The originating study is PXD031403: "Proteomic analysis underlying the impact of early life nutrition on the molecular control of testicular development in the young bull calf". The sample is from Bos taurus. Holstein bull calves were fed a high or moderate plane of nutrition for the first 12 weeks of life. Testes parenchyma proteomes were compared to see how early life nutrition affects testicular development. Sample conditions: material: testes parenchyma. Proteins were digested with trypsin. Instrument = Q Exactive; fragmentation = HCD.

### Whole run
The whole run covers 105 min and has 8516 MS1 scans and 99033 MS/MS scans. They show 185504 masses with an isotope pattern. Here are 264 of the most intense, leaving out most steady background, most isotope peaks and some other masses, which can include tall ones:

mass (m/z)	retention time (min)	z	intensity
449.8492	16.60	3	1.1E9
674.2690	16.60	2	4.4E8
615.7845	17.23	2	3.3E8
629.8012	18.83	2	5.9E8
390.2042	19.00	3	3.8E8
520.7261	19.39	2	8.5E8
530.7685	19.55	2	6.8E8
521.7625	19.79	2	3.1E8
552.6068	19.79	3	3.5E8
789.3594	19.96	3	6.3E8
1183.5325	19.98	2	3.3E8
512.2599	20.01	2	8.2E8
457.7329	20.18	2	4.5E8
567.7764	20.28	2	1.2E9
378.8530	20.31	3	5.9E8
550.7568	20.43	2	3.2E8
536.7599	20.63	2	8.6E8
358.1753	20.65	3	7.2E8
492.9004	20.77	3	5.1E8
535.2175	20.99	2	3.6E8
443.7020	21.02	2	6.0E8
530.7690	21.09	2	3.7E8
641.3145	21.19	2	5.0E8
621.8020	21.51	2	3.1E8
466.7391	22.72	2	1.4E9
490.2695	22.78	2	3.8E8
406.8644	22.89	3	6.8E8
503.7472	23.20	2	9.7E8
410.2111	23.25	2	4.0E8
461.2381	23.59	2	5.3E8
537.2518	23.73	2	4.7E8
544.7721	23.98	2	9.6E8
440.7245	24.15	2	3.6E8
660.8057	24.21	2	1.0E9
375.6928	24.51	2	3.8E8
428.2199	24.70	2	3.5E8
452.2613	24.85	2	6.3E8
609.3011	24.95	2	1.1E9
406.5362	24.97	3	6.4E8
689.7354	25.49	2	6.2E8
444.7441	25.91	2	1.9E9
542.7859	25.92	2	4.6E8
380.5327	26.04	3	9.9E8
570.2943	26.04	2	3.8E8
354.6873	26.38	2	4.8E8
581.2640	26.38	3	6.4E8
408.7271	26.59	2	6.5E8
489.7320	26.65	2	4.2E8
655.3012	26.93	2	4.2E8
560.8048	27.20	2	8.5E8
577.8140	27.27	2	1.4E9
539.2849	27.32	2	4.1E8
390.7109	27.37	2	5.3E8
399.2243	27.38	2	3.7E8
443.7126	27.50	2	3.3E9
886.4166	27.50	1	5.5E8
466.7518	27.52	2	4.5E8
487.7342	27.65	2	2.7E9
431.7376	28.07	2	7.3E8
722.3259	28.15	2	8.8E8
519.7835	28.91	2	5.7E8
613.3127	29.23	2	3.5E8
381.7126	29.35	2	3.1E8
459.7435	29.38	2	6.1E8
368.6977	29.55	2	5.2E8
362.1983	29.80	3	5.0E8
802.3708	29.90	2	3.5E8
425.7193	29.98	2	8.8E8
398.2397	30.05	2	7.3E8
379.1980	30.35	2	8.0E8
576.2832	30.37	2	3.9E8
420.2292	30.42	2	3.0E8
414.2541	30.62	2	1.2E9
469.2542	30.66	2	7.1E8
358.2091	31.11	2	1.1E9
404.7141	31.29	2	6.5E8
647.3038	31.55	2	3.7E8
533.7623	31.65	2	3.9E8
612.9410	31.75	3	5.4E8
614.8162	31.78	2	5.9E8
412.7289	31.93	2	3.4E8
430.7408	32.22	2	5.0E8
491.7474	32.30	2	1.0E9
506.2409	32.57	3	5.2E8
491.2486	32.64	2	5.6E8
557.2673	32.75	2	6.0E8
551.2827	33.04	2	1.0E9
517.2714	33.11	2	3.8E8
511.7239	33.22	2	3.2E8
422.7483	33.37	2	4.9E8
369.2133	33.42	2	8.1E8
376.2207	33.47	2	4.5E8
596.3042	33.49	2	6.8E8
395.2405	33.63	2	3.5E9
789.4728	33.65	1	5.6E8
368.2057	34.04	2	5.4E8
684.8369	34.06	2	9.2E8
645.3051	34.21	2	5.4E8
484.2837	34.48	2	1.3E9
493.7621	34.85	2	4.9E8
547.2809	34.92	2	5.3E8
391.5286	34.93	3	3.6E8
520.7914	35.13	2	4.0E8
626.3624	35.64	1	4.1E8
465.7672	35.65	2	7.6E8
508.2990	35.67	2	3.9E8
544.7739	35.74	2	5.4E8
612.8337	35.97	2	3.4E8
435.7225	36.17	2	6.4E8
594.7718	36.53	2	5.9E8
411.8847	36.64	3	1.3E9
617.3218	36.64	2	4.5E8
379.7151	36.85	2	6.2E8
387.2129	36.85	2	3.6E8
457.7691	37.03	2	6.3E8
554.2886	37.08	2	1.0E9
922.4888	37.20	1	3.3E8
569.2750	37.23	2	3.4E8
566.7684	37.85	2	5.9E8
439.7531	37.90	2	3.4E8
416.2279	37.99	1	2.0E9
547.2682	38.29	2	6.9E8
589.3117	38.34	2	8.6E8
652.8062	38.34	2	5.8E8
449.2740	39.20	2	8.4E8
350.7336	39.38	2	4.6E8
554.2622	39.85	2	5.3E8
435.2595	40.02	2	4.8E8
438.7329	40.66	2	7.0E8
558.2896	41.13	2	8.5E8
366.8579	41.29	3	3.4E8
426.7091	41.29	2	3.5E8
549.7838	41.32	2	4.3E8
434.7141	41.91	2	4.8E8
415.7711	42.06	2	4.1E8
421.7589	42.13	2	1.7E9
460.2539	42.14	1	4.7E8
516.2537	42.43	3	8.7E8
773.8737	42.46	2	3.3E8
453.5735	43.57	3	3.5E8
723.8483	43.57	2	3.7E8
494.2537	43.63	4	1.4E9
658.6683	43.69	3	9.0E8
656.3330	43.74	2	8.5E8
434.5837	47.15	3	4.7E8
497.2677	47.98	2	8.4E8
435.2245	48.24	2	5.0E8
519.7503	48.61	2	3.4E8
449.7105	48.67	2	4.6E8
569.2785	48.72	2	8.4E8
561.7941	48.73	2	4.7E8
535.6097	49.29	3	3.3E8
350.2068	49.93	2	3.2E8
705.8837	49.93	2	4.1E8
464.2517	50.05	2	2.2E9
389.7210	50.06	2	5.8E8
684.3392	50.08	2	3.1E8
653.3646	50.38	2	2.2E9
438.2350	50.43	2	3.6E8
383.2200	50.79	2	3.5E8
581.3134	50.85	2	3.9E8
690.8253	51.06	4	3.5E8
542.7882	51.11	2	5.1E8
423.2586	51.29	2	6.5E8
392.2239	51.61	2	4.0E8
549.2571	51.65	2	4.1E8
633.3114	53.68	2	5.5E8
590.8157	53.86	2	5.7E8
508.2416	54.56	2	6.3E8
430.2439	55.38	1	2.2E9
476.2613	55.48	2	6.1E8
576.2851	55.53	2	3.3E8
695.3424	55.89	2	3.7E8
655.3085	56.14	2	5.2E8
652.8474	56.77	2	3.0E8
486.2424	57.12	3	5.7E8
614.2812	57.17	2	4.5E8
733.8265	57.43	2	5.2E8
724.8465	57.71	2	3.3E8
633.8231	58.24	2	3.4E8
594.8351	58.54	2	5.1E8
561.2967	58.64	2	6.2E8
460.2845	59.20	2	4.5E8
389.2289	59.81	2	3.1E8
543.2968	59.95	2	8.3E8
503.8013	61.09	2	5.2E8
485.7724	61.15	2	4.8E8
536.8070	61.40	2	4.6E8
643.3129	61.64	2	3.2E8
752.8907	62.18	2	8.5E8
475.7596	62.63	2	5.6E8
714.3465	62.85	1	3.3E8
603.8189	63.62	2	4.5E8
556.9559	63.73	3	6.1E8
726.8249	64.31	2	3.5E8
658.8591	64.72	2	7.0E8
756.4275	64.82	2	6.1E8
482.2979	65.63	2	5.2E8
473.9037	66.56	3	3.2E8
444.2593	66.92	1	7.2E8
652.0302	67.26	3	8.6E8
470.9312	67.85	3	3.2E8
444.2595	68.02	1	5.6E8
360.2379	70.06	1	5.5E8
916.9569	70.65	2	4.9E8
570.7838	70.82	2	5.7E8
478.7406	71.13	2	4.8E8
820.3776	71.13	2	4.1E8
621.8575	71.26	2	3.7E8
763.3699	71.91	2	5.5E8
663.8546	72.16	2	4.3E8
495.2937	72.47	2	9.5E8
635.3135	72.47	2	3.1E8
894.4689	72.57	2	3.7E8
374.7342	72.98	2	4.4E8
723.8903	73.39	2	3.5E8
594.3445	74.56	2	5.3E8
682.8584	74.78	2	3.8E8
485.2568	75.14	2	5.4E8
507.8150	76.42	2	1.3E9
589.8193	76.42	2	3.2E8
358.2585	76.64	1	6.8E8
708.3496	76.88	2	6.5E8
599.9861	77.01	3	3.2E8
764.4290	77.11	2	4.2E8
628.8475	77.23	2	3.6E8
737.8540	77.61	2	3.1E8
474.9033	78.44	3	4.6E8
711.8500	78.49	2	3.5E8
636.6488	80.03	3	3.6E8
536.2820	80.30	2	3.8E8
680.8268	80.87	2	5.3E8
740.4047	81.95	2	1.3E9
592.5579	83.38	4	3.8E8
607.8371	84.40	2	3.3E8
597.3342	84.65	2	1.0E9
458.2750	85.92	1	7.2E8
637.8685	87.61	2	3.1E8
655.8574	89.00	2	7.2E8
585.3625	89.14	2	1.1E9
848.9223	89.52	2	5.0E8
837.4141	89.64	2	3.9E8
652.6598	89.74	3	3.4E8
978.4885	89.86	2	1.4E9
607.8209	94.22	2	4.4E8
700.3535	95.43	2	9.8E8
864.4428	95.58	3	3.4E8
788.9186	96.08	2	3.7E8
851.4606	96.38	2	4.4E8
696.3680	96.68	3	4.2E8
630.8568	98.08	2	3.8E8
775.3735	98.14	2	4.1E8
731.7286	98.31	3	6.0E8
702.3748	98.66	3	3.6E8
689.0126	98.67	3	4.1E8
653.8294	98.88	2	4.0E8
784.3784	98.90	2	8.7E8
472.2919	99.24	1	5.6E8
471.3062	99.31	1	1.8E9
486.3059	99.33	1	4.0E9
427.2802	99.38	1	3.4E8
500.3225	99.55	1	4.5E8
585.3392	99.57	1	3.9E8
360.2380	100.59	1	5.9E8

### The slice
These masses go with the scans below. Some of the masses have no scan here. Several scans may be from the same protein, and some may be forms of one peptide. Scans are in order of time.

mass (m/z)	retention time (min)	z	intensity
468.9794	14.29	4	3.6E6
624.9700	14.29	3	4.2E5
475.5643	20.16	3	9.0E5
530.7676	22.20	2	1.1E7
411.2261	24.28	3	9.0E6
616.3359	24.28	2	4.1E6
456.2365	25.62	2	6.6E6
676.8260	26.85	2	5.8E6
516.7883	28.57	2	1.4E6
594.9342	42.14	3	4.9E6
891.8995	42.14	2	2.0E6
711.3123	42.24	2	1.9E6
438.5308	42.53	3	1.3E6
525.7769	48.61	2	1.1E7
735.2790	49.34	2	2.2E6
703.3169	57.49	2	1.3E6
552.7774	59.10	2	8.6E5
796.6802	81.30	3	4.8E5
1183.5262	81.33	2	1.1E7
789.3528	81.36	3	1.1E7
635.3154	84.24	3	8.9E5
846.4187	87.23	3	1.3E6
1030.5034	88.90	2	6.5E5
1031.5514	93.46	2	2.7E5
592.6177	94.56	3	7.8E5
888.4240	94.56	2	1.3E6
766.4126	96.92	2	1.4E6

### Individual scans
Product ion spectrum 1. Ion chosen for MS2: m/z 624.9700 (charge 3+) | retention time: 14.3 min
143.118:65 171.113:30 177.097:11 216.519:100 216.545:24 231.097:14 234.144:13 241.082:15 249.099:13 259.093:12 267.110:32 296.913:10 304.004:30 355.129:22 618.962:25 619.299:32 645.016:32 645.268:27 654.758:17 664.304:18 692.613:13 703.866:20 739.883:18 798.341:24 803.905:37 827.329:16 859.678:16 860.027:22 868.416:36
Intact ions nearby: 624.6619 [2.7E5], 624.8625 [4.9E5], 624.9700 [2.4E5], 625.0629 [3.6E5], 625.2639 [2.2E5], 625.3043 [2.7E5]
What each peak is:
  234.144 y(2)
  703.866 y(13)²⁺
  803.905 y(15)²⁺
  868.416 y(16)²⁺
  267.110 b(2)
  664.304 b(12)²⁺
  249.099 b(2)-H2O
  618.962 precursor-H2O³⁺
  619.299 precursor-NH3³⁺
Assignment: HEEAPGHRPTTNPNTSK
ID confidence: good
Source protein: Cysteine and glycine-rich protein 1 (CSRP1, Q3MHY1)

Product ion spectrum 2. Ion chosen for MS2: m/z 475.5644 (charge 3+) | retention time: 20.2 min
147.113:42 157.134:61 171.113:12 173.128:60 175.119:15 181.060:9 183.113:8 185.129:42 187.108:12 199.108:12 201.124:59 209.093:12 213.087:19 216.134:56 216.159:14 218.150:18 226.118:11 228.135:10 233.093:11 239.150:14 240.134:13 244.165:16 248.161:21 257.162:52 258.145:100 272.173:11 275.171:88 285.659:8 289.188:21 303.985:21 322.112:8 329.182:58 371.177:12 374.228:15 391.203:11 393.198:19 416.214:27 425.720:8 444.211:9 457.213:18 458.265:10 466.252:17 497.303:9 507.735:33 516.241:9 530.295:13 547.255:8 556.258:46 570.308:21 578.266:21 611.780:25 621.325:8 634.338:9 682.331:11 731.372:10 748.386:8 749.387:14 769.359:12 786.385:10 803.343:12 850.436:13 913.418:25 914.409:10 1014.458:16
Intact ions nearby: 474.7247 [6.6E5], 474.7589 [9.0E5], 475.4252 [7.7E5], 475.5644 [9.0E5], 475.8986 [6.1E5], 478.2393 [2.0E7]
What each peak is:
  175.119 y(1)
  272.173 y(2)
  466.252 y(4)
  682.331 y(6)
  769.359 y(7)
  913.418 y(9)
  457.213 y(9)²⁺
  1014.458 y(10)
  507.735 y(10)²⁺
  556.258 y(11)²⁺
  371.177 y(11)³⁺
  185.129 b(2)
  578.266 y(5)-NH3
  547.255 y(11)-H2O²⁺
  611.780 y(12)-H2O²⁺
  157.134 a(2)
Assignment: ALEPTGSSSEHGPR
ID confidence: firm
Source protein: Three-prime repair exonuclease 1 (TREX1, Q9BG99)

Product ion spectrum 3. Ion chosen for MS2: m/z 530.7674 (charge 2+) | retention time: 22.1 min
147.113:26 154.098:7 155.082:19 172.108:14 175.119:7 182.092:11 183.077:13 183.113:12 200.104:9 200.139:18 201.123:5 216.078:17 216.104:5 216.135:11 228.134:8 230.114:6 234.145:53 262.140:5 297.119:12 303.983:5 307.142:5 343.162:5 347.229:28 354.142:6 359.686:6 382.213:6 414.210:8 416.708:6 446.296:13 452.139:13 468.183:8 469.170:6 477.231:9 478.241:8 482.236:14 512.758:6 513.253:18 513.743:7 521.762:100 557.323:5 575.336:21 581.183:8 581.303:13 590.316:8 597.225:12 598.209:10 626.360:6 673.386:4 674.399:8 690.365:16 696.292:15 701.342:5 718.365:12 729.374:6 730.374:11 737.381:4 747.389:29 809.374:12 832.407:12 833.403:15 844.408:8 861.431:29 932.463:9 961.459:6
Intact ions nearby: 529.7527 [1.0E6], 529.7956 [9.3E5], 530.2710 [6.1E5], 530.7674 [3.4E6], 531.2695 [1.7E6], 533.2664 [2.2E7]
What each peak is:
  147.113 y(1)
  234.145 y(2)
  347.229 y(3)
  446.296 y(4)
  575.336 y(5)
  690.365 y(6)
  747.389 y(7)
  861.431 y(8)
  932.463 y(9)
  200.104 b(2)
  216.135 y(2)-H2O
  557.323 y(5)-H2O
  729.374 y(7)-H2O
  844.408 y(8)-NH3
  182.092 b(2)-H2O
  183.077 b(2)-NH3
  297.119 b(3)-NH3
  354.142 b(4)-NH3
  468.183 b(5)-H2O
  469.170 b(5)-NH3
  597.225 b(6)-H2O
  598.209 b(6)-NH3
  696.292 b(7)-H2O
  809.374 b(8)-H2O
  172.108 a(2)
  521.762 precursor-H2O²⁺
  183.113 int. LS-H2O
  201.123 int. LS
Assignment: QANGDEVLSK
ID confidence: firm
Source protein: Steroidogenic acute regulatory protein, mitochondrial (STAR, Q28918)
Apparently also in the isolation window: QVDQLTNDK [z=2] - b(2) 228.134, y(2) 262.140, b(3) 343.162, y(4) 477.231, y(5) 590.316, y(7) 833.403

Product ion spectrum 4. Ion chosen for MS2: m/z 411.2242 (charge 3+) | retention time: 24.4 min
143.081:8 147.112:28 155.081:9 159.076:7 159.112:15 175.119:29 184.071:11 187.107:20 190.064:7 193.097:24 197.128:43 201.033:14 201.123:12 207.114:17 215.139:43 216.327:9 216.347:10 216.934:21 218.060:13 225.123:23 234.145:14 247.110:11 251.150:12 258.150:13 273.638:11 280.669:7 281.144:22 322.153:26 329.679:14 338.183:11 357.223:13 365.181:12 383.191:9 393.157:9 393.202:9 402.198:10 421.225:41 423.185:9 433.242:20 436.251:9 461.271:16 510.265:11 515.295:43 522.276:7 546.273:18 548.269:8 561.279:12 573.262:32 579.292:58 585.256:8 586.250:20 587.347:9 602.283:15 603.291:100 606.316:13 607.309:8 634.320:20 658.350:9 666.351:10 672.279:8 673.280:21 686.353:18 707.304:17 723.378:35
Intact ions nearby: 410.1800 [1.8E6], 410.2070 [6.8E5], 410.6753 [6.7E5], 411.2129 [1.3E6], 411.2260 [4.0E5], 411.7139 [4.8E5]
What each peak is:
  147.112 y(1)
  234.145 y(2)
  433.242 y(4)
  159.076 b(2)
  573.262 b(5)
  686.353 b(6)
  658.350 a(6)
Assignment: ASREEILAQSK
ID confidence: good
Source protein: Myosin-9 (MYH9, F1MQ37)

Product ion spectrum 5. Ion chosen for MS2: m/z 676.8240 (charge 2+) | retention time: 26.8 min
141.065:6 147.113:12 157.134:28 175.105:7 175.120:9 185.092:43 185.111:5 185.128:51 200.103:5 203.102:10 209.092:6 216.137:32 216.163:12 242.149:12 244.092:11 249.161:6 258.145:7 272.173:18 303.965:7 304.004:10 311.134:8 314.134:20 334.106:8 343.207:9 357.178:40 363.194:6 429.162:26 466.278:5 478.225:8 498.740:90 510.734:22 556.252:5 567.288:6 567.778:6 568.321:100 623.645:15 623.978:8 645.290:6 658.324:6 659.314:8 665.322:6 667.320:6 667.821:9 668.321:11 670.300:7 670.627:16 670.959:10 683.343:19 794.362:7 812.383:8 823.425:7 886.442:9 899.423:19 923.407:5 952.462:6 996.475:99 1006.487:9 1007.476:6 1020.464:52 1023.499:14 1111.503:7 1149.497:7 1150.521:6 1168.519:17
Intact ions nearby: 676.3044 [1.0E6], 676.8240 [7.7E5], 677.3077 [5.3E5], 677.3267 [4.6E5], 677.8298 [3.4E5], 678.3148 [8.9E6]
What each peak is:
  175.120 y(1)
  272.173 y(2)
  343.207 y(3)
  568.321 y(6)
  683.343 y(7)
  812.383 y(8)
  899.423 y(9)
  996.475 y(10)
  498.740 y(10)²⁺
  1111.503 y(11)
  556.252 y(11)²⁺
  1168.519 y(12)
  185.128 b(2)
  242.149 b(3)
  357.178 b(4)
  670.300 b(7)
  1150.521 y(12)-H2O
  157.134 a(2)
  667.821 precursor-H2O²⁺
  668.321 precursor-NH3²⁺
  185.092 int. PS
  200.103 int. GAA
  244.092 int. AGD
  314.134 int. PSE
  429.162 int. DPSE
Assignment: LAGDPSEDPGAAPR
ID confidence: firm
Source protein: Chronophin (PDXP, Q3ZBF9)
Apparently also in the isolation window: TTEPEEQNFEK [z=2] - y(1) 147.113, b(2) 203.102, y(5) 665.322, y(6) 794.362, y(7) 923.407, y(8) 1020.464

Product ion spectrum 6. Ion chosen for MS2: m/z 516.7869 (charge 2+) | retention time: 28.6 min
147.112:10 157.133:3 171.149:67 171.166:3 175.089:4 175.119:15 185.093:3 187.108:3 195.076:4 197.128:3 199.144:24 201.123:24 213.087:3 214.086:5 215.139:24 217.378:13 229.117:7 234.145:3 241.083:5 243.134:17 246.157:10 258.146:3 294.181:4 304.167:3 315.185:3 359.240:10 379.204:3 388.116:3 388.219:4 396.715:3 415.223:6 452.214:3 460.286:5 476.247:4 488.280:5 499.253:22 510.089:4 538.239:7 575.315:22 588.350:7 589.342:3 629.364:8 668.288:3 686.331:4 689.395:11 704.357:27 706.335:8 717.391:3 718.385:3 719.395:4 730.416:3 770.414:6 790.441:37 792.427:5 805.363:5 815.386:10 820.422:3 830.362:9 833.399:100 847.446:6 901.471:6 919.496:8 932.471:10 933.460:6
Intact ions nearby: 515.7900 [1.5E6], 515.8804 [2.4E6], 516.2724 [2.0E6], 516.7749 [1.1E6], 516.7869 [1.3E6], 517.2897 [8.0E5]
What each peak is:
  175.119 y(1)
  246.157 y(2)
  359.240 y(3)
  460.286 y(4)
  588.350 y(5)
  689.395 y(6)
  790.441 y(7)
  919.496 y(8)
  243.134 b(2)
  901.471 y(8)-H2O
  215.139 a(2)
Assignment: LETTQTLAR
ID confidence: firm
Source protein: Epimerase family protein SDR39U1 (SDR39U1, Q17QH8)
Apparently also in the isolation window: VVEESELAR [z=2] - b(2) 199.144, y(4) 488.280, y(5) 575.315, y(6) 704.357, y(7) 833.399, y(8) 932.471

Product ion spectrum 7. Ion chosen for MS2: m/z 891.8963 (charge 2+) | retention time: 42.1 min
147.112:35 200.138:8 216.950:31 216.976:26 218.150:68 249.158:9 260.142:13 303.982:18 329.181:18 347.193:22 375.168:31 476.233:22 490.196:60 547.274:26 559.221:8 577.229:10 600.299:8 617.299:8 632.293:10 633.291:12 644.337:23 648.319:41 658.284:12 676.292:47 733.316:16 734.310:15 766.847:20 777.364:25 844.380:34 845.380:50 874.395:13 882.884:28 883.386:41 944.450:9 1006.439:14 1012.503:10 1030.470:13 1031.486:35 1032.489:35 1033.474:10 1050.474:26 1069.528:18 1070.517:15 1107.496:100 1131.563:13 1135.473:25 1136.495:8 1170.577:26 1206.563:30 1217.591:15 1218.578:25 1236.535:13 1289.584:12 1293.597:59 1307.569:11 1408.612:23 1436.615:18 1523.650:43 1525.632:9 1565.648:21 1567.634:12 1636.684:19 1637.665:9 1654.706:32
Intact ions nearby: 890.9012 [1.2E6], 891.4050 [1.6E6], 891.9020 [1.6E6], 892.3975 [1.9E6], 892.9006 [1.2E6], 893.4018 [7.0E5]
What each peak is:
  147.112 y(1)
  218.150 y(2)
  347.193 y(3)
  476.233 y(4)
  547.274 y(5)
  648.319 y(6)
  777.364 y(7)
  1050.474 y(9)
  1107.496 y(10)
  1206.563 y(11)
  1293.597 y(12)
  1408.612 y(13)
  1523.650 y(14)
  1654.706 y(15)
  260.142 b(2)
  375.168 b(3)
  490.196 b(4)
  577.229 b(5)
  676.292 b(6)
  733.316 b(7)
  1006.439 b(9)
  1135.473 b(10)
  1236.535 b(11)
  1307.569 b(12)
  1436.615 b(13)
  1565.648 b(14)
  1636.684 b(15)
  200.138 y(2)-H2O
  329.181 y(3)-H2O
  1637.665 y(15)-NH3
  559.221 b(5)-H2O
  658.284 b(6)-H2O
  882.884 precursor-H2O²⁺
  883.386 precursor-NH3²⁺
Assignment: KMDDSVGC(cam)LETAEEAK
ID confidence: firm
Source protein: Myosin-9 (MYH9, F1MQ37)
Apparently also in the isolation window: GAEAANVTGPDGVPVEGSR [z=2] - y(6) 644.337, y(10) 1012.503, y(11) 1069.528, y(12) 1170.577

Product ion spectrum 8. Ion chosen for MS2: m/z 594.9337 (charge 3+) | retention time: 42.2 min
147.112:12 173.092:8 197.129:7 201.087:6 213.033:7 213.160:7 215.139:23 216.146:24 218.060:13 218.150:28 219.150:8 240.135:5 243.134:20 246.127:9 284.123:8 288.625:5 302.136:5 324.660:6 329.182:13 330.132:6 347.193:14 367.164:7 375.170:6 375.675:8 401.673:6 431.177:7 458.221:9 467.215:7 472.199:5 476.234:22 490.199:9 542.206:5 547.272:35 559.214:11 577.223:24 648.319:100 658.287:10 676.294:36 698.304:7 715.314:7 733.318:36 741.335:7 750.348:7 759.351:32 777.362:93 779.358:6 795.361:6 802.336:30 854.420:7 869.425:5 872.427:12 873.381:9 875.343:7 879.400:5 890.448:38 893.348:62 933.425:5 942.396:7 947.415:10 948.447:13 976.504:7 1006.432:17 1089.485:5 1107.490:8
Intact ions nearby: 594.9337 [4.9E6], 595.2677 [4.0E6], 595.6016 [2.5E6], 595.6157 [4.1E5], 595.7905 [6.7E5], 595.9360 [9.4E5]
Same neutral mass as scan 7, in a different charge state and at about the same time. The peaks in common include scan 7's y(1), y(2), y(3), y(4), y(5), y(6), y(7) and y(10).
What each peak is:
  147.112 y(1)
  218.150 y(2)
  347.193 y(3)
  476.234 y(4)
  547.272 y(5)
  648.319 y(6)
  324.660 y(6)²⁺
  777.362 y(7)
  890.448 y(8)
  1107.490 y(10)
  375.170 b(3)
  490.199 b(4)
  577.223 b(5)
  676.294 b(6)
  733.318 b(7)
  367.164 b(7)²⁺
  893.348 b(8)
  1006.432 b(9)
  329.182 y(3)-H2O
  458.221 y(4)-H2O
  759.351 y(7)-H2O
  872.427 y(8)-H2O
  1089.485 y(10)-H2O
  559.214 b(5)-H2O
  658.287 b(6)-H2O
  715.314 b(7)-H2O
  875.343 b(8)-H2O
  173.092 int. TA
  201.087 int. AE
  215.139 int. LE-CO
  218.060 int. GC(cam)
  243.134 int. LE
  284.123 int. DSV-H2O
  302.136 int. DSV
  431.177 int. ETAE
Assignment: KMDDSVGC(cam)LETAEEAK
ID confidence: firm
Source protein: Myosin-9 (MYH9, F1MQ37)

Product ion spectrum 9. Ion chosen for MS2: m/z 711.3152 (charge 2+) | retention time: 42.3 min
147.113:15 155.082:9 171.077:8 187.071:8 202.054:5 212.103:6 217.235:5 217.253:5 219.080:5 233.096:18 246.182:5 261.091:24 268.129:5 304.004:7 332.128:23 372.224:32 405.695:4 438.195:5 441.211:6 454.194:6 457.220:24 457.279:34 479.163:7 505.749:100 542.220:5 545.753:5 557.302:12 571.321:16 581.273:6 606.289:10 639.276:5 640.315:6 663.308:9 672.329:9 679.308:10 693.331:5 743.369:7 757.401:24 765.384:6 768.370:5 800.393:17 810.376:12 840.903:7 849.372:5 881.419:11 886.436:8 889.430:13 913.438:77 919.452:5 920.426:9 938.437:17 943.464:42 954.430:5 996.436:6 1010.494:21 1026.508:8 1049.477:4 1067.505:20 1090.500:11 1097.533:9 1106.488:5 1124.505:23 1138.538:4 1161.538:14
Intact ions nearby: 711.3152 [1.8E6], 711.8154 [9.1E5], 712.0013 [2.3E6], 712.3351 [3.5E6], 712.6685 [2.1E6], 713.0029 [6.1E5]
What each peak is:
  147.113 y(1)
  246.182 y(2)
  457.279 y(4)
  571.321 y(5)
  757.401 y(6)
  886.436 y(7)
  943.464 y(8)
  1090.500 y(9)
  545.753 y(9)²⁺
  1161.538 y(10)
  581.273 y(10)²⁺
  261.091 b(2)
  332.128 b(3)
  479.163 b(4)
  1026.508 y(9)-CH4SO
  1097.533 y(10)-CH4SO
  233.096 a(2)
Assignment: MEAM(ox)GEWNPNVK
ID confidence: firm
Source protein: Steroidogenic acute regulatory protein, mitochondrial (STAR, Q28918)

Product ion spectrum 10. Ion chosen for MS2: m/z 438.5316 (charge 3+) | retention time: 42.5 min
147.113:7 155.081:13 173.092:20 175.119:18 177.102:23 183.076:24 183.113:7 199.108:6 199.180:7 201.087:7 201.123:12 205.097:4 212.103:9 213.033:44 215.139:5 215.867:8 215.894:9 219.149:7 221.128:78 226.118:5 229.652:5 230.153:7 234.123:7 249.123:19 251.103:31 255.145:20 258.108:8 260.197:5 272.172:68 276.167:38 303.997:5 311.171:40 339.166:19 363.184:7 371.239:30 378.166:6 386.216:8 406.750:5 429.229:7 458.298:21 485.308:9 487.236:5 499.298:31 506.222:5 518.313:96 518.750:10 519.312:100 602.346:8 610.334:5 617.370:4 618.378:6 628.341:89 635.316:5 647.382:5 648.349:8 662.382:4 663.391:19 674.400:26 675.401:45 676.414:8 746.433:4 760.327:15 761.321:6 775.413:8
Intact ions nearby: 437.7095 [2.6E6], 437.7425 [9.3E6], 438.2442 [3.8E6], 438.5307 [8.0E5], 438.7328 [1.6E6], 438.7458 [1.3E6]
What each peak is:
  175.119 y(1)
  276.167 y(2)
  506.222 y(4)
  251.103 a(2)
Assignment: DYMRELDDTR
ID confidence: good
Source protein: Myosin-9 (MYH9, F1MQ37)
Apparently also in the isolation window: TFEINPR [z=2] - b(2) 249.123, y(2) 272.172, b(3) 378.166, y(3) 386.216, y(4) 499.298, y(5) 628.341, y(6) 775.413

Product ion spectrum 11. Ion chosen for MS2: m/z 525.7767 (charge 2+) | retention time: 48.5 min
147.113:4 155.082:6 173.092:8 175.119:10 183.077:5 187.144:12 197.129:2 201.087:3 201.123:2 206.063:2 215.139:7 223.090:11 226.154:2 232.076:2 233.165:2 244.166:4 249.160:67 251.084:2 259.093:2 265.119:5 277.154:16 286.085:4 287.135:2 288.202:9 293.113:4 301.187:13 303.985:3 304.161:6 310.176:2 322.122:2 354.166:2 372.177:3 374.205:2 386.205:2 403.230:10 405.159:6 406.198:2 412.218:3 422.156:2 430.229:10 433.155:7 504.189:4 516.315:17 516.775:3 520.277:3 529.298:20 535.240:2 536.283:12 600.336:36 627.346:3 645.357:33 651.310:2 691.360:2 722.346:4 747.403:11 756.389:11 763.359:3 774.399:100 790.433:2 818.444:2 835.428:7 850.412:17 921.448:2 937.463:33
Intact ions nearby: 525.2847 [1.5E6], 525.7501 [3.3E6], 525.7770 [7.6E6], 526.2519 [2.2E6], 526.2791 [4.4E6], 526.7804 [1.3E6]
What each peak is:
  175.119 y(1)
  304.161 y(2)
  403.230 y(3)
  516.315 y(4)
  645.357 y(5)
  774.399 y(6)
  937.463 y(7)
  277.154 b(2)
  406.198 b(3)
  535.240 b(4)
  287.135 y(2)-NH3
  386.205 y(3)-NH3
  627.346 y(5)-H2O
  756.389 y(6)-H2O
  249.160 a(2)
  516.775 precursor-H2O²⁺
  259.093 int. EE
  265.119 int. YE-CO
  293.113 int. YE
  354.166 int. EEL-H2O
  372.177 int. EEL
  422.156 int. YEE
Assignment: LYEELVER
ID confidence: firm
Source protein: Steroidogenic acute regulatory protein, mitochondrial (STAR, Q28918)

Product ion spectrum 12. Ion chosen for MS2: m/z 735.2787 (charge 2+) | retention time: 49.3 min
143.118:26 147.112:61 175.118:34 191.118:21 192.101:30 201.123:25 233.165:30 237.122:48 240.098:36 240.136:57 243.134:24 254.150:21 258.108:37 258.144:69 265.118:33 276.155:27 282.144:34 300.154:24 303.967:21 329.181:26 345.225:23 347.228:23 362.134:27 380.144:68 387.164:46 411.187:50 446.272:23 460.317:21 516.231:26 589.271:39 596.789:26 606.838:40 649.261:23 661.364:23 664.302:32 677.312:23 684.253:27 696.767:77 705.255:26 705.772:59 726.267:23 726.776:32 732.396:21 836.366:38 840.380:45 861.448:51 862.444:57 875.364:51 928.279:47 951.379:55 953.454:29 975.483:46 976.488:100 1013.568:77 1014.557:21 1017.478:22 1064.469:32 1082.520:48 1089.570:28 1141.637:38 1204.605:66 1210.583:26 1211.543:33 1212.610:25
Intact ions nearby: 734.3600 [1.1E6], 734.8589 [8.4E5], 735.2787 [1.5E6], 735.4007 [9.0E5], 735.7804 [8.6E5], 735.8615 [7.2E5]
What each peak is: nothing assigned
Assignment: no reliable match

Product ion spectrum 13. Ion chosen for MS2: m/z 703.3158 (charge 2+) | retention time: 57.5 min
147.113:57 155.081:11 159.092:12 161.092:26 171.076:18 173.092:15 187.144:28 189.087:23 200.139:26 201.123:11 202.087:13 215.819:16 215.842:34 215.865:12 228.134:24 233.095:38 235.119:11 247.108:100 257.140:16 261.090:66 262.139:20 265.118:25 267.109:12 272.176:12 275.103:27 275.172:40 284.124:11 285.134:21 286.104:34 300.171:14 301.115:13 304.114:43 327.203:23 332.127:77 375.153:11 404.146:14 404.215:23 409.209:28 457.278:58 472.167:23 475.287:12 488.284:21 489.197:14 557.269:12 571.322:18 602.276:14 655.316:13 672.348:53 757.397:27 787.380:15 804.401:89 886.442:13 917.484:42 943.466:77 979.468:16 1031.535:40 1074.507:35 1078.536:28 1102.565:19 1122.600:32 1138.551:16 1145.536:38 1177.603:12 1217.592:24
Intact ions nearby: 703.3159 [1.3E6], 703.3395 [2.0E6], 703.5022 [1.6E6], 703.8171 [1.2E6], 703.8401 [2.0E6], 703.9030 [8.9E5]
Against scan 9, this peptide measures about 16.00 Da lighter. The peaks in common include that scan's b(2), b(3), y(1), y(4), y(5), y(6), y(7) and y(8). Shifted by that mass: that scan's y(9) to 1074.507, y(10) to 1145.536.
What each peak is:
  147.113 y(1)
  457.278 y(4)
  571.322 y(5)
  757.397 y(6)
  886.442 y(7)
  943.466 y(8)
  1074.507 y(9)
  1145.536 y(10)
  261.090 b(2)
  332.127 b(3)
  233.095 a(2)
  159.092 imm. W
Assignment: MEAMGEWNPNVK
ID confidence: firm
Source protein: Steroidogenic acute regulatory protein, mitochondrial (STAR, Q28918)

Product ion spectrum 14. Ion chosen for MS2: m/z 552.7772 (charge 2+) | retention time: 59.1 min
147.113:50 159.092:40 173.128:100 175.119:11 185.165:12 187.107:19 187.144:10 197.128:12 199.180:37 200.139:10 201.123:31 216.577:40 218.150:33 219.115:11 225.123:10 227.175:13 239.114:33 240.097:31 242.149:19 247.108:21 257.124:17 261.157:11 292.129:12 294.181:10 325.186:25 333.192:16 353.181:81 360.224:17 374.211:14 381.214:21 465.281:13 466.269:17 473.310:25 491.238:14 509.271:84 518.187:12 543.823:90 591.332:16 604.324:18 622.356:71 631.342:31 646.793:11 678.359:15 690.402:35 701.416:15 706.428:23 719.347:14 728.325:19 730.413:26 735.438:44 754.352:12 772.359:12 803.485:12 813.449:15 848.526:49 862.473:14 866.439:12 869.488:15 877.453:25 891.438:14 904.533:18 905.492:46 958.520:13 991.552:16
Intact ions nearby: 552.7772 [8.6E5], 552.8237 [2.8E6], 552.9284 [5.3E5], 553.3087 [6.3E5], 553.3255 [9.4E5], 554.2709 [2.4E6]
What each peak is: nothing assigned
Assignment: none found

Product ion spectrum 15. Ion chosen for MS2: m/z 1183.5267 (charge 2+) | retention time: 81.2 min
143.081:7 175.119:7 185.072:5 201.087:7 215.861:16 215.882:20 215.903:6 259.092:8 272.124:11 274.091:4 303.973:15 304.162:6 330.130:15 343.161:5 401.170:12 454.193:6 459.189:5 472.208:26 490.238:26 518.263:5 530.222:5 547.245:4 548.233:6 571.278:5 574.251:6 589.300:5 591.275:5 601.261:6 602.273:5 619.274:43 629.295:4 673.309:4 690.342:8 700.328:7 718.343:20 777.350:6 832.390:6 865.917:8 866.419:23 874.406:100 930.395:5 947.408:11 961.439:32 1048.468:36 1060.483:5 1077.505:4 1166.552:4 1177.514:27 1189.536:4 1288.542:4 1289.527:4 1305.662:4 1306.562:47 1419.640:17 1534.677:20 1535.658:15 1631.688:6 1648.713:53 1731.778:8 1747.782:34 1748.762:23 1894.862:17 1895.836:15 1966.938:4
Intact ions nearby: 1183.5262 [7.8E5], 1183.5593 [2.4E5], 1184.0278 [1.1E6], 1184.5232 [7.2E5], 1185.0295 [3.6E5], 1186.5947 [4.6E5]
What each peak is:
  175.119 y(1)
  304.162 y(2)
  490.238 y(3)
  777.350 y(6)
  874.406 y(7)
  961.439 y(8)
  1048.468 y(9)
  1177.514 y(10)
  1306.562 y(11)
  1419.640 y(12)
  1534.677 y(13)
  1648.713 y(14)
  1894.862 y(16)
  143.081 b(2)
  272.124 b(3)
  401.170 b(4)
  472.208 b(5)
  619.274 b(6)
  718.343 b(7)
  832.390 b(8)
  947.408 b(9)
  1060.483 b(10)
  1189.536 b(11)
  1747.782 b(17)
  1288.542 y(11)-H2O
  1289.527 y(11)-NH3
  1631.688 y(14)-NH3
  454.193 b(5)-H2O
  601.261 b(6)-H2O
  700.328 b(7)-H2O
  930.395 b(9)-NH3
  591.275 a(6)
  690.342 a(7)
  201.087 int. AE
  259.092 int. EE
  330.130 int. AEE
  343.161 int. NDI
Assignment: AAEEAFVNDIEESSPGTEWER
ID confidence: firm
Source protein: Clathrin light chain A (CLTA, P04973)

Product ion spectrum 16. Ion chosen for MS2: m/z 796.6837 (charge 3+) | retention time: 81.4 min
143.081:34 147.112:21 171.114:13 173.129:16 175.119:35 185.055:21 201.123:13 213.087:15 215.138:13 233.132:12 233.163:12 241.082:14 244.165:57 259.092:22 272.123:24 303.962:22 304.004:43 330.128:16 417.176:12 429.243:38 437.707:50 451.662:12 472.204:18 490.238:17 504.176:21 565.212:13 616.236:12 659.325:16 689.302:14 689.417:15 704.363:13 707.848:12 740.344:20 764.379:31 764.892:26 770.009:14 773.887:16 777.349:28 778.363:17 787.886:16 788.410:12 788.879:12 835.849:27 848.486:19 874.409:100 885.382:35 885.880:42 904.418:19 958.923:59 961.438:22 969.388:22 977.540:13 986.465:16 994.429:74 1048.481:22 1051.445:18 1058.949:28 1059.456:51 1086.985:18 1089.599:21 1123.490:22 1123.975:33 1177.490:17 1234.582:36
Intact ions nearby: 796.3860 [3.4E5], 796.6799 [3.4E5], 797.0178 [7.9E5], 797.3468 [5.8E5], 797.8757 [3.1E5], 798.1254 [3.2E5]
Relative to scan 15, this peptide measures about 21.99 Da heavier. Shared peaks include scan 15's b(5), y(1), y(3), y(6), y(7), y(8), y(9) and y(10). Moved by the same mass: that scan's b(9) to 969.388.
What each peak is:
  175.119 y(1)
  490.238 y(3)
  777.349 y(6)
  874.409 y(7)
  437.707 y(7)²⁺
  961.438 y(8)
  1048.481 y(9)
  1177.490 y(10)
  835.849 y(14)²⁺
  885.382 y(15)²⁺
  958.923 y(16)²⁺
  994.429 y(17)²⁺
  1058.949 y(18)²⁺
  1123.490 y(19)²⁺
  143.081 b(2)
  272.123 b(3)
  472.204 b(5)
  969.388 b(9)
  241.082 int. EE-H2O
  259.092 int. EE
  330.128 int. AEE
  417.176 int. TEW
  885.880 y(15)²⁺ isotope
  1059.456 y(18)²⁺ isotope
Assignment: AAEEAFVNDIEESSPGTEWER with a sodium ion in place of a proton (+21.982 Da) (unlocalised)
ID confidence: good
Source protein: Clathrin light chain A (CLTA, P04973)

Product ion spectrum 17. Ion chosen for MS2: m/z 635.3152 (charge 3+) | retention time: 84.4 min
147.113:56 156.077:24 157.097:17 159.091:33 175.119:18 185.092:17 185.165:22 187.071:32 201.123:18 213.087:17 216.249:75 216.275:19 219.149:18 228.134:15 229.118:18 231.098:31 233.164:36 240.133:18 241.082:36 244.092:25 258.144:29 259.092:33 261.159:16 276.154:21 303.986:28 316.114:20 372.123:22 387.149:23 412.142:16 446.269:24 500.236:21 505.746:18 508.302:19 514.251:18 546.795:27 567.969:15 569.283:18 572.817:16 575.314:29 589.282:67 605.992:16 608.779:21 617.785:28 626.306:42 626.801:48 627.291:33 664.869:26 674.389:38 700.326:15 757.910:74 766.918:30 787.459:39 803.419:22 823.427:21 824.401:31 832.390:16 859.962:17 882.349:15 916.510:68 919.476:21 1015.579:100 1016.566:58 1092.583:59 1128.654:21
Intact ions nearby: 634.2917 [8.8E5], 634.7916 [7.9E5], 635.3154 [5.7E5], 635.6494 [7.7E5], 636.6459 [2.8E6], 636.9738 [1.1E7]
What each peak is:
  147.113 y(1)
  446.269 y(4)
  575.314 y(5)
  674.389 y(6)
  787.459 y(7)
  916.510 y(8)
  1015.579 y(9)
  508.302 y(9)²⁺
  1128.654 y(10)
  664.869 y(12)²⁺
  757.910 y(14)²⁺
  823.427 y(15)²⁺
  259.092 b(2)
  241.082 b(2)-H2O
  372.123 b(3)-H2O
  231.098 a(2)
  316.114 int. GEE
  387.149 int. GEEA
Assignment: EEMGEEAIVELVENGKK
ID confidence: firm
Source protein: Myosin-9 (MYH9, F1MQ37)

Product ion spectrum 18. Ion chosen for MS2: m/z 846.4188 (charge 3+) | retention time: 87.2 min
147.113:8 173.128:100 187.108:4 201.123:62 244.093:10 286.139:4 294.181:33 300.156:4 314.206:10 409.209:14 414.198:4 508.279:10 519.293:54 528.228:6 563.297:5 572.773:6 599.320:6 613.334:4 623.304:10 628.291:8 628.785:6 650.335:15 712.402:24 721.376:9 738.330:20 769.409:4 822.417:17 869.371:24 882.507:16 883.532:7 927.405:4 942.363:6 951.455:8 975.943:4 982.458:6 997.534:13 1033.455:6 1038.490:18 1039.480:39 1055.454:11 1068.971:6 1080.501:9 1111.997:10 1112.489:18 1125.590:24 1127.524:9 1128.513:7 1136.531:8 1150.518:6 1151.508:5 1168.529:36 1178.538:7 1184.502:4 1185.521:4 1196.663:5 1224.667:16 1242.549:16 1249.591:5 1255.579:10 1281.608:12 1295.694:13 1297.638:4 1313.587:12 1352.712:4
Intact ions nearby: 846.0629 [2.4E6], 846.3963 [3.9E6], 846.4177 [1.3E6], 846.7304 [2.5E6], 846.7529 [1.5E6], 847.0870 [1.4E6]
What each peak is:
  147.113 y(1)
  294.181 y(2)
  519.293 y(5)
  650.335 y(6)
  721.376 y(7)
  822.417 y(8)
  951.455 y(9)
  1038.490 y(10)
  1185.521 y(11)
  1242.549 y(12)
  1313.587 y(13)
  599.320 b(5)
  300.156 b(5)²⁺
  712.402 b(6)
  769.409 b(7)
  882.507 b(8)
  997.534 b(9)
  1125.590 b(10)
  563.297 b(10)²⁺
  1224.667 b(11)
  1295.694 b(12)
  1352.712 b(13)
  1249.591 y(13)-CH4SO
  187.108 a(2)
  1196.663 a(11)
  286.139 int. GLD
  414.198 int. GLDQ
Assignment: DVDRIIGLDQVAGM(ox)SETAMPGAFK
ID confidence: firm
Source protein: Myosin-9 (MYH9, F1MQ37)
Apparently also in the isolation window: TVLSANADHM(ox)AQIEGLMDDVDFK [z=3] - b(2) 201.123, b(3) 314.206, y(3) 409.209, y(4) 508.279, y(5) 623.304, y(6) 738.330, y(7) 869.371, y(8) 982.458, y(9) 1039.480, b(12) 1255.579, y(11) 1281.608

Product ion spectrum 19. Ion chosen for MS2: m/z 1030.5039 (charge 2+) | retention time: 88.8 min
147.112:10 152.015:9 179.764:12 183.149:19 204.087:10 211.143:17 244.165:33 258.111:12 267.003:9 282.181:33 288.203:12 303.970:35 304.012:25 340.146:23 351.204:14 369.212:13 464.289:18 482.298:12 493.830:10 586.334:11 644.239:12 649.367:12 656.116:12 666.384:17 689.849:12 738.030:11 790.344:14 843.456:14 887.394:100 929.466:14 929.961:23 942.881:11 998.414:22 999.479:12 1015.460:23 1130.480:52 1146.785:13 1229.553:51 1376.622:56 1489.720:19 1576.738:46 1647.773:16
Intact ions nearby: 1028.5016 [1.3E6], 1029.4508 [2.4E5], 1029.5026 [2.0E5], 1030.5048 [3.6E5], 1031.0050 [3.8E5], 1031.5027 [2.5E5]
What each peak is:
  147.112 y(1)
  244.165 y(2)
  790.344 y(7)
  887.394 y(8)
  1015.460 y(9)
  1130.480 y(10)
  1229.553 y(11)
  1376.622 y(12)
  1489.720 y(13)
  1576.738 y(14)
  1647.773 y(15)
  929.466 y(17)²⁺
  998.414 y(9)-NH3
  666.384 b(7)-H2O
  183.149 int. PL-CO
  211.143 int. PL
  282.181 int. PLA
  369.212 int. PLAS
  482.298 int. PLASL
  644.239 int. PGAC(cam)EE
  929.961 y(17)²⁺ isotope
Assignment: TTPLASLFVDQPGAC(cam)EEPK
ID confidence: firm
Source protein: Mitogen-activated protein kinase kinase kinase (MAP3K21, E1BFV2)

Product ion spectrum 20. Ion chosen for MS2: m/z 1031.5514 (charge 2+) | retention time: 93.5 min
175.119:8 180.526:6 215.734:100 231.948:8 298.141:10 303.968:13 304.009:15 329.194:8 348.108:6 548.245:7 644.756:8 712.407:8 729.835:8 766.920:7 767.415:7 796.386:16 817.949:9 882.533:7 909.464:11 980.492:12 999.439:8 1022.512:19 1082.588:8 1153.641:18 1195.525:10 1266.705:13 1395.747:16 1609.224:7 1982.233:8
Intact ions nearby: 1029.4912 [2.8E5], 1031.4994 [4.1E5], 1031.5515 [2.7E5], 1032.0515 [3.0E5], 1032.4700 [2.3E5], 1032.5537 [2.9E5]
What each peak is:
  175.119 y(1)
  329.194 y(3)
  712.407 y(7)
  1082.588 y(11)
  1153.641 y(12)
  1266.705 y(13)
  1395.747 y(14)
  766.920 y(15)²⁺
  796.386 b(7)
  909.464 b(8)
  980.492 b(9)
  298.141 b(3)-H2O
  767.415 y(15)²⁺ isotope
Assignment: DTVITHELAAEVAGNLVGPR
ID confidence: good
Source protein: Steroidogenic acute regulatory protein, mitochondrial (STAR, Q28918)

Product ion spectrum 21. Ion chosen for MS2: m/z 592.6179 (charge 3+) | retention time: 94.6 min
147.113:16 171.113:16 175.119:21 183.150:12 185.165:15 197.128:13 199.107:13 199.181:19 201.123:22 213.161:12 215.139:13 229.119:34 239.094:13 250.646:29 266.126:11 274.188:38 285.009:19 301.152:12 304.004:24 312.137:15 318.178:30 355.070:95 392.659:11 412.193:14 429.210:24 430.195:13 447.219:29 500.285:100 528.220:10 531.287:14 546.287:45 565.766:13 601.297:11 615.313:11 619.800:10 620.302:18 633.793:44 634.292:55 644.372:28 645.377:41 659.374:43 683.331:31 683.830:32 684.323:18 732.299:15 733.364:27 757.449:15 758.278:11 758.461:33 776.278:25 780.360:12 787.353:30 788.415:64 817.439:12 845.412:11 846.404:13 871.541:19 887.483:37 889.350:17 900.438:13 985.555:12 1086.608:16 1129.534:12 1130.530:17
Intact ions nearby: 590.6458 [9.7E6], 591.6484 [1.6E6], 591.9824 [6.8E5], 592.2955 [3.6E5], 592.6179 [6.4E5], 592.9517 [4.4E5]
Relative to scan 17, this peptide measures about 128.09 Da lighter. Shared peaks include that scan's y(1). Moved by the same mass: that scan's y(4) to 318.178 (y(3) here), y(5) to 447.219 (y(4) here), y(6) to 546.287 (y(5) here), y(7) to 659.374 (y(6) here), y(8) to 788.415 (y(7) here).
What each peak is:
  147.113 y(1)
  318.178 y(3)
  447.219 y(4)
  546.287 y(5)
  659.374 y(6)
  788.415 y(7)
  887.483 y(8)
  776.278 b(7)
  301.152 y(3)-NH3
  429.210 y(4)-H2O
  430.195 y(4)-NH3
Assignment: EEMGEEAIVELVENGK
ID confidence: firm
Source protein: Myosin-9 (MYH9, F1MQ37)
Apparently also in the isolation window: HQDFFGLFHHVVLGDDPEVR [z=4] - y(1) 175.119, b(2) 266.126, y(2) 274.188, y(4) 500.285, b(4) 528.220, y(5) 615.313, y(7) 787.353, y(8) 900.438

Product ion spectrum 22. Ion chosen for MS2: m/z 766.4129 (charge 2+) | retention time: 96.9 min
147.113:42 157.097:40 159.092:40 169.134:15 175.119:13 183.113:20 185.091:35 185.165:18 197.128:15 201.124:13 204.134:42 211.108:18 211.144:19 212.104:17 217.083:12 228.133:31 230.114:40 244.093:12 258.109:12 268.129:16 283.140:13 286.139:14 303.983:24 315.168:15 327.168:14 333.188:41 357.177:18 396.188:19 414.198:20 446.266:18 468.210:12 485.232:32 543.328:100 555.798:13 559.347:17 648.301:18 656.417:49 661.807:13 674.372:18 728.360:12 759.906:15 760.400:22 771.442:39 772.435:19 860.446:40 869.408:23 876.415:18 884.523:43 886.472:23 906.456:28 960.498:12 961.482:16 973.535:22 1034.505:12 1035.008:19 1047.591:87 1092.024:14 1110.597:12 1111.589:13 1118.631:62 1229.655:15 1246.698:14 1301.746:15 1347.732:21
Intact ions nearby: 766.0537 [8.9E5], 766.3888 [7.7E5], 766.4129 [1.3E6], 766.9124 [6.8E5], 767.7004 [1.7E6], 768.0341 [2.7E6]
What each peak is:
  147.113 y(1)
  333.188 y(2)
  543.328 y(4)
  656.417 y(5)
  771.442 y(6)
  884.523 y(7)
  1047.591 y(8)
  1118.631 y(9)
  1246.698 y(10)
  1347.732 y(11)
  674.372 y(11)²⁺
  185.091 b(2)
  286.139 b(3)
  414.198 b(4)
  485.232 b(5)
  648.301 b(6)
  876.415 b(8)
  1229.655 y(10)-NH3
  268.129 b(3)-H2O
  396.188 b(4)-H2O
  468.210 b(5)-NH3
  157.097 a(2)
  211.144 int. LP
  212.104 int. TQ-H2O
  230.114 int. TQ
  327.168 int. PTQ
  159.092 imm. W
Assignment: SPTQAYIDLPLWK
ID confidence: firm
Source protein: Mitogen-activated protein kinase kinase kinase (MAP3K21, E1BFV2)

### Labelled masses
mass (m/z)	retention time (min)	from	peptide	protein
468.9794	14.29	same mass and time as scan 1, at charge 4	HEEAPGHRPTTNPNTSK	CSRP1
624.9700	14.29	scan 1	HEEAPGHRPTTNPNTSK	CSRP1
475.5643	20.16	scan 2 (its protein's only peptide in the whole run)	ALEPTGSSSEHGPR	TREX1 (rests on one peptide)
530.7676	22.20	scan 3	QANGDEVLSK	STAR
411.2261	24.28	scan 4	ASREEILAQSK	MYH9
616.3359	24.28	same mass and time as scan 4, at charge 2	ASREEILAQSK	MYH9
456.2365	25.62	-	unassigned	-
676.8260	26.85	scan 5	LAGDPSEDPGAAPR	PDXP
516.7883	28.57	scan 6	LETTQTLAR	SDR39U1
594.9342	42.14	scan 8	KMDDSVGC(cam)LETAEEAK	MYH9
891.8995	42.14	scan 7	KMDDSVGC(cam)LETAEEAK	MYH9
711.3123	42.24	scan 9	MEAM(ox)GEWNPNVK	STAR
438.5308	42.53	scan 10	DYMRELDDTR	MYH9
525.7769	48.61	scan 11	LYEELVER	STAR
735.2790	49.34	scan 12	unassigned	-
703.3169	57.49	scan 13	MEAMGEWNPNVK	STAR
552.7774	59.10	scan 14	unassigned	-
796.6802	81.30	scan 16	AAEEAFVNDIEESSPGTEWER with a sodium ion in place of a proton (+21.982 Da) (unlocalised)	CLTA
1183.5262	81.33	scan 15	AAEEAFVNDIEESSPGTEWER	CLTA
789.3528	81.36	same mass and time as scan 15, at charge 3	AAEEAFVNDIEESSPGTEWER	CLTA
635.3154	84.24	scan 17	EEMGEEAIVELVENGKK	MYH9
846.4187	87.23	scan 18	DVDRIIGLDQVAGM(ox)SETAMPGAFK	MYH9
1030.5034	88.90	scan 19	TTPLASLFVDQPGAC(cam)EEPK	MAP3K21
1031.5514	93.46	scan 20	DTVITHELAAEVAGNLVGPR	STAR
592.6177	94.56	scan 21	EEMGEEAIVELVENGK	MYH9
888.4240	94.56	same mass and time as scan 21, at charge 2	EEMGEEAIVELVENGK	MYH9
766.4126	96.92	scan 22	SPTQAYIDLPLWK	MAP3K21

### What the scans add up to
- Scans 3, 9, 11, 13 and 20: 4 peptides of Steroidogenic acute regulatory protein, mitochondrial (STAR, Q28918). These scans cover residues 102-111, 133-152 and 163-182 of its 285 residues.
- Scans 4, 7, 8, 10, 17, 18 and 21: 6 peptides of Myosin-9 (MYH9, F1MQ37). These scans cover residues 48-64, 614-637, 1372-1387 and 1649-1669 of its 1965 residues.
- Scans 19 and 22: 2 peptides of Mitogen-activated protein kinase kinase kinase (MAP3K21, E1BFV2). These scans cover residues 635-653 and 669-681 of its 1047 residues.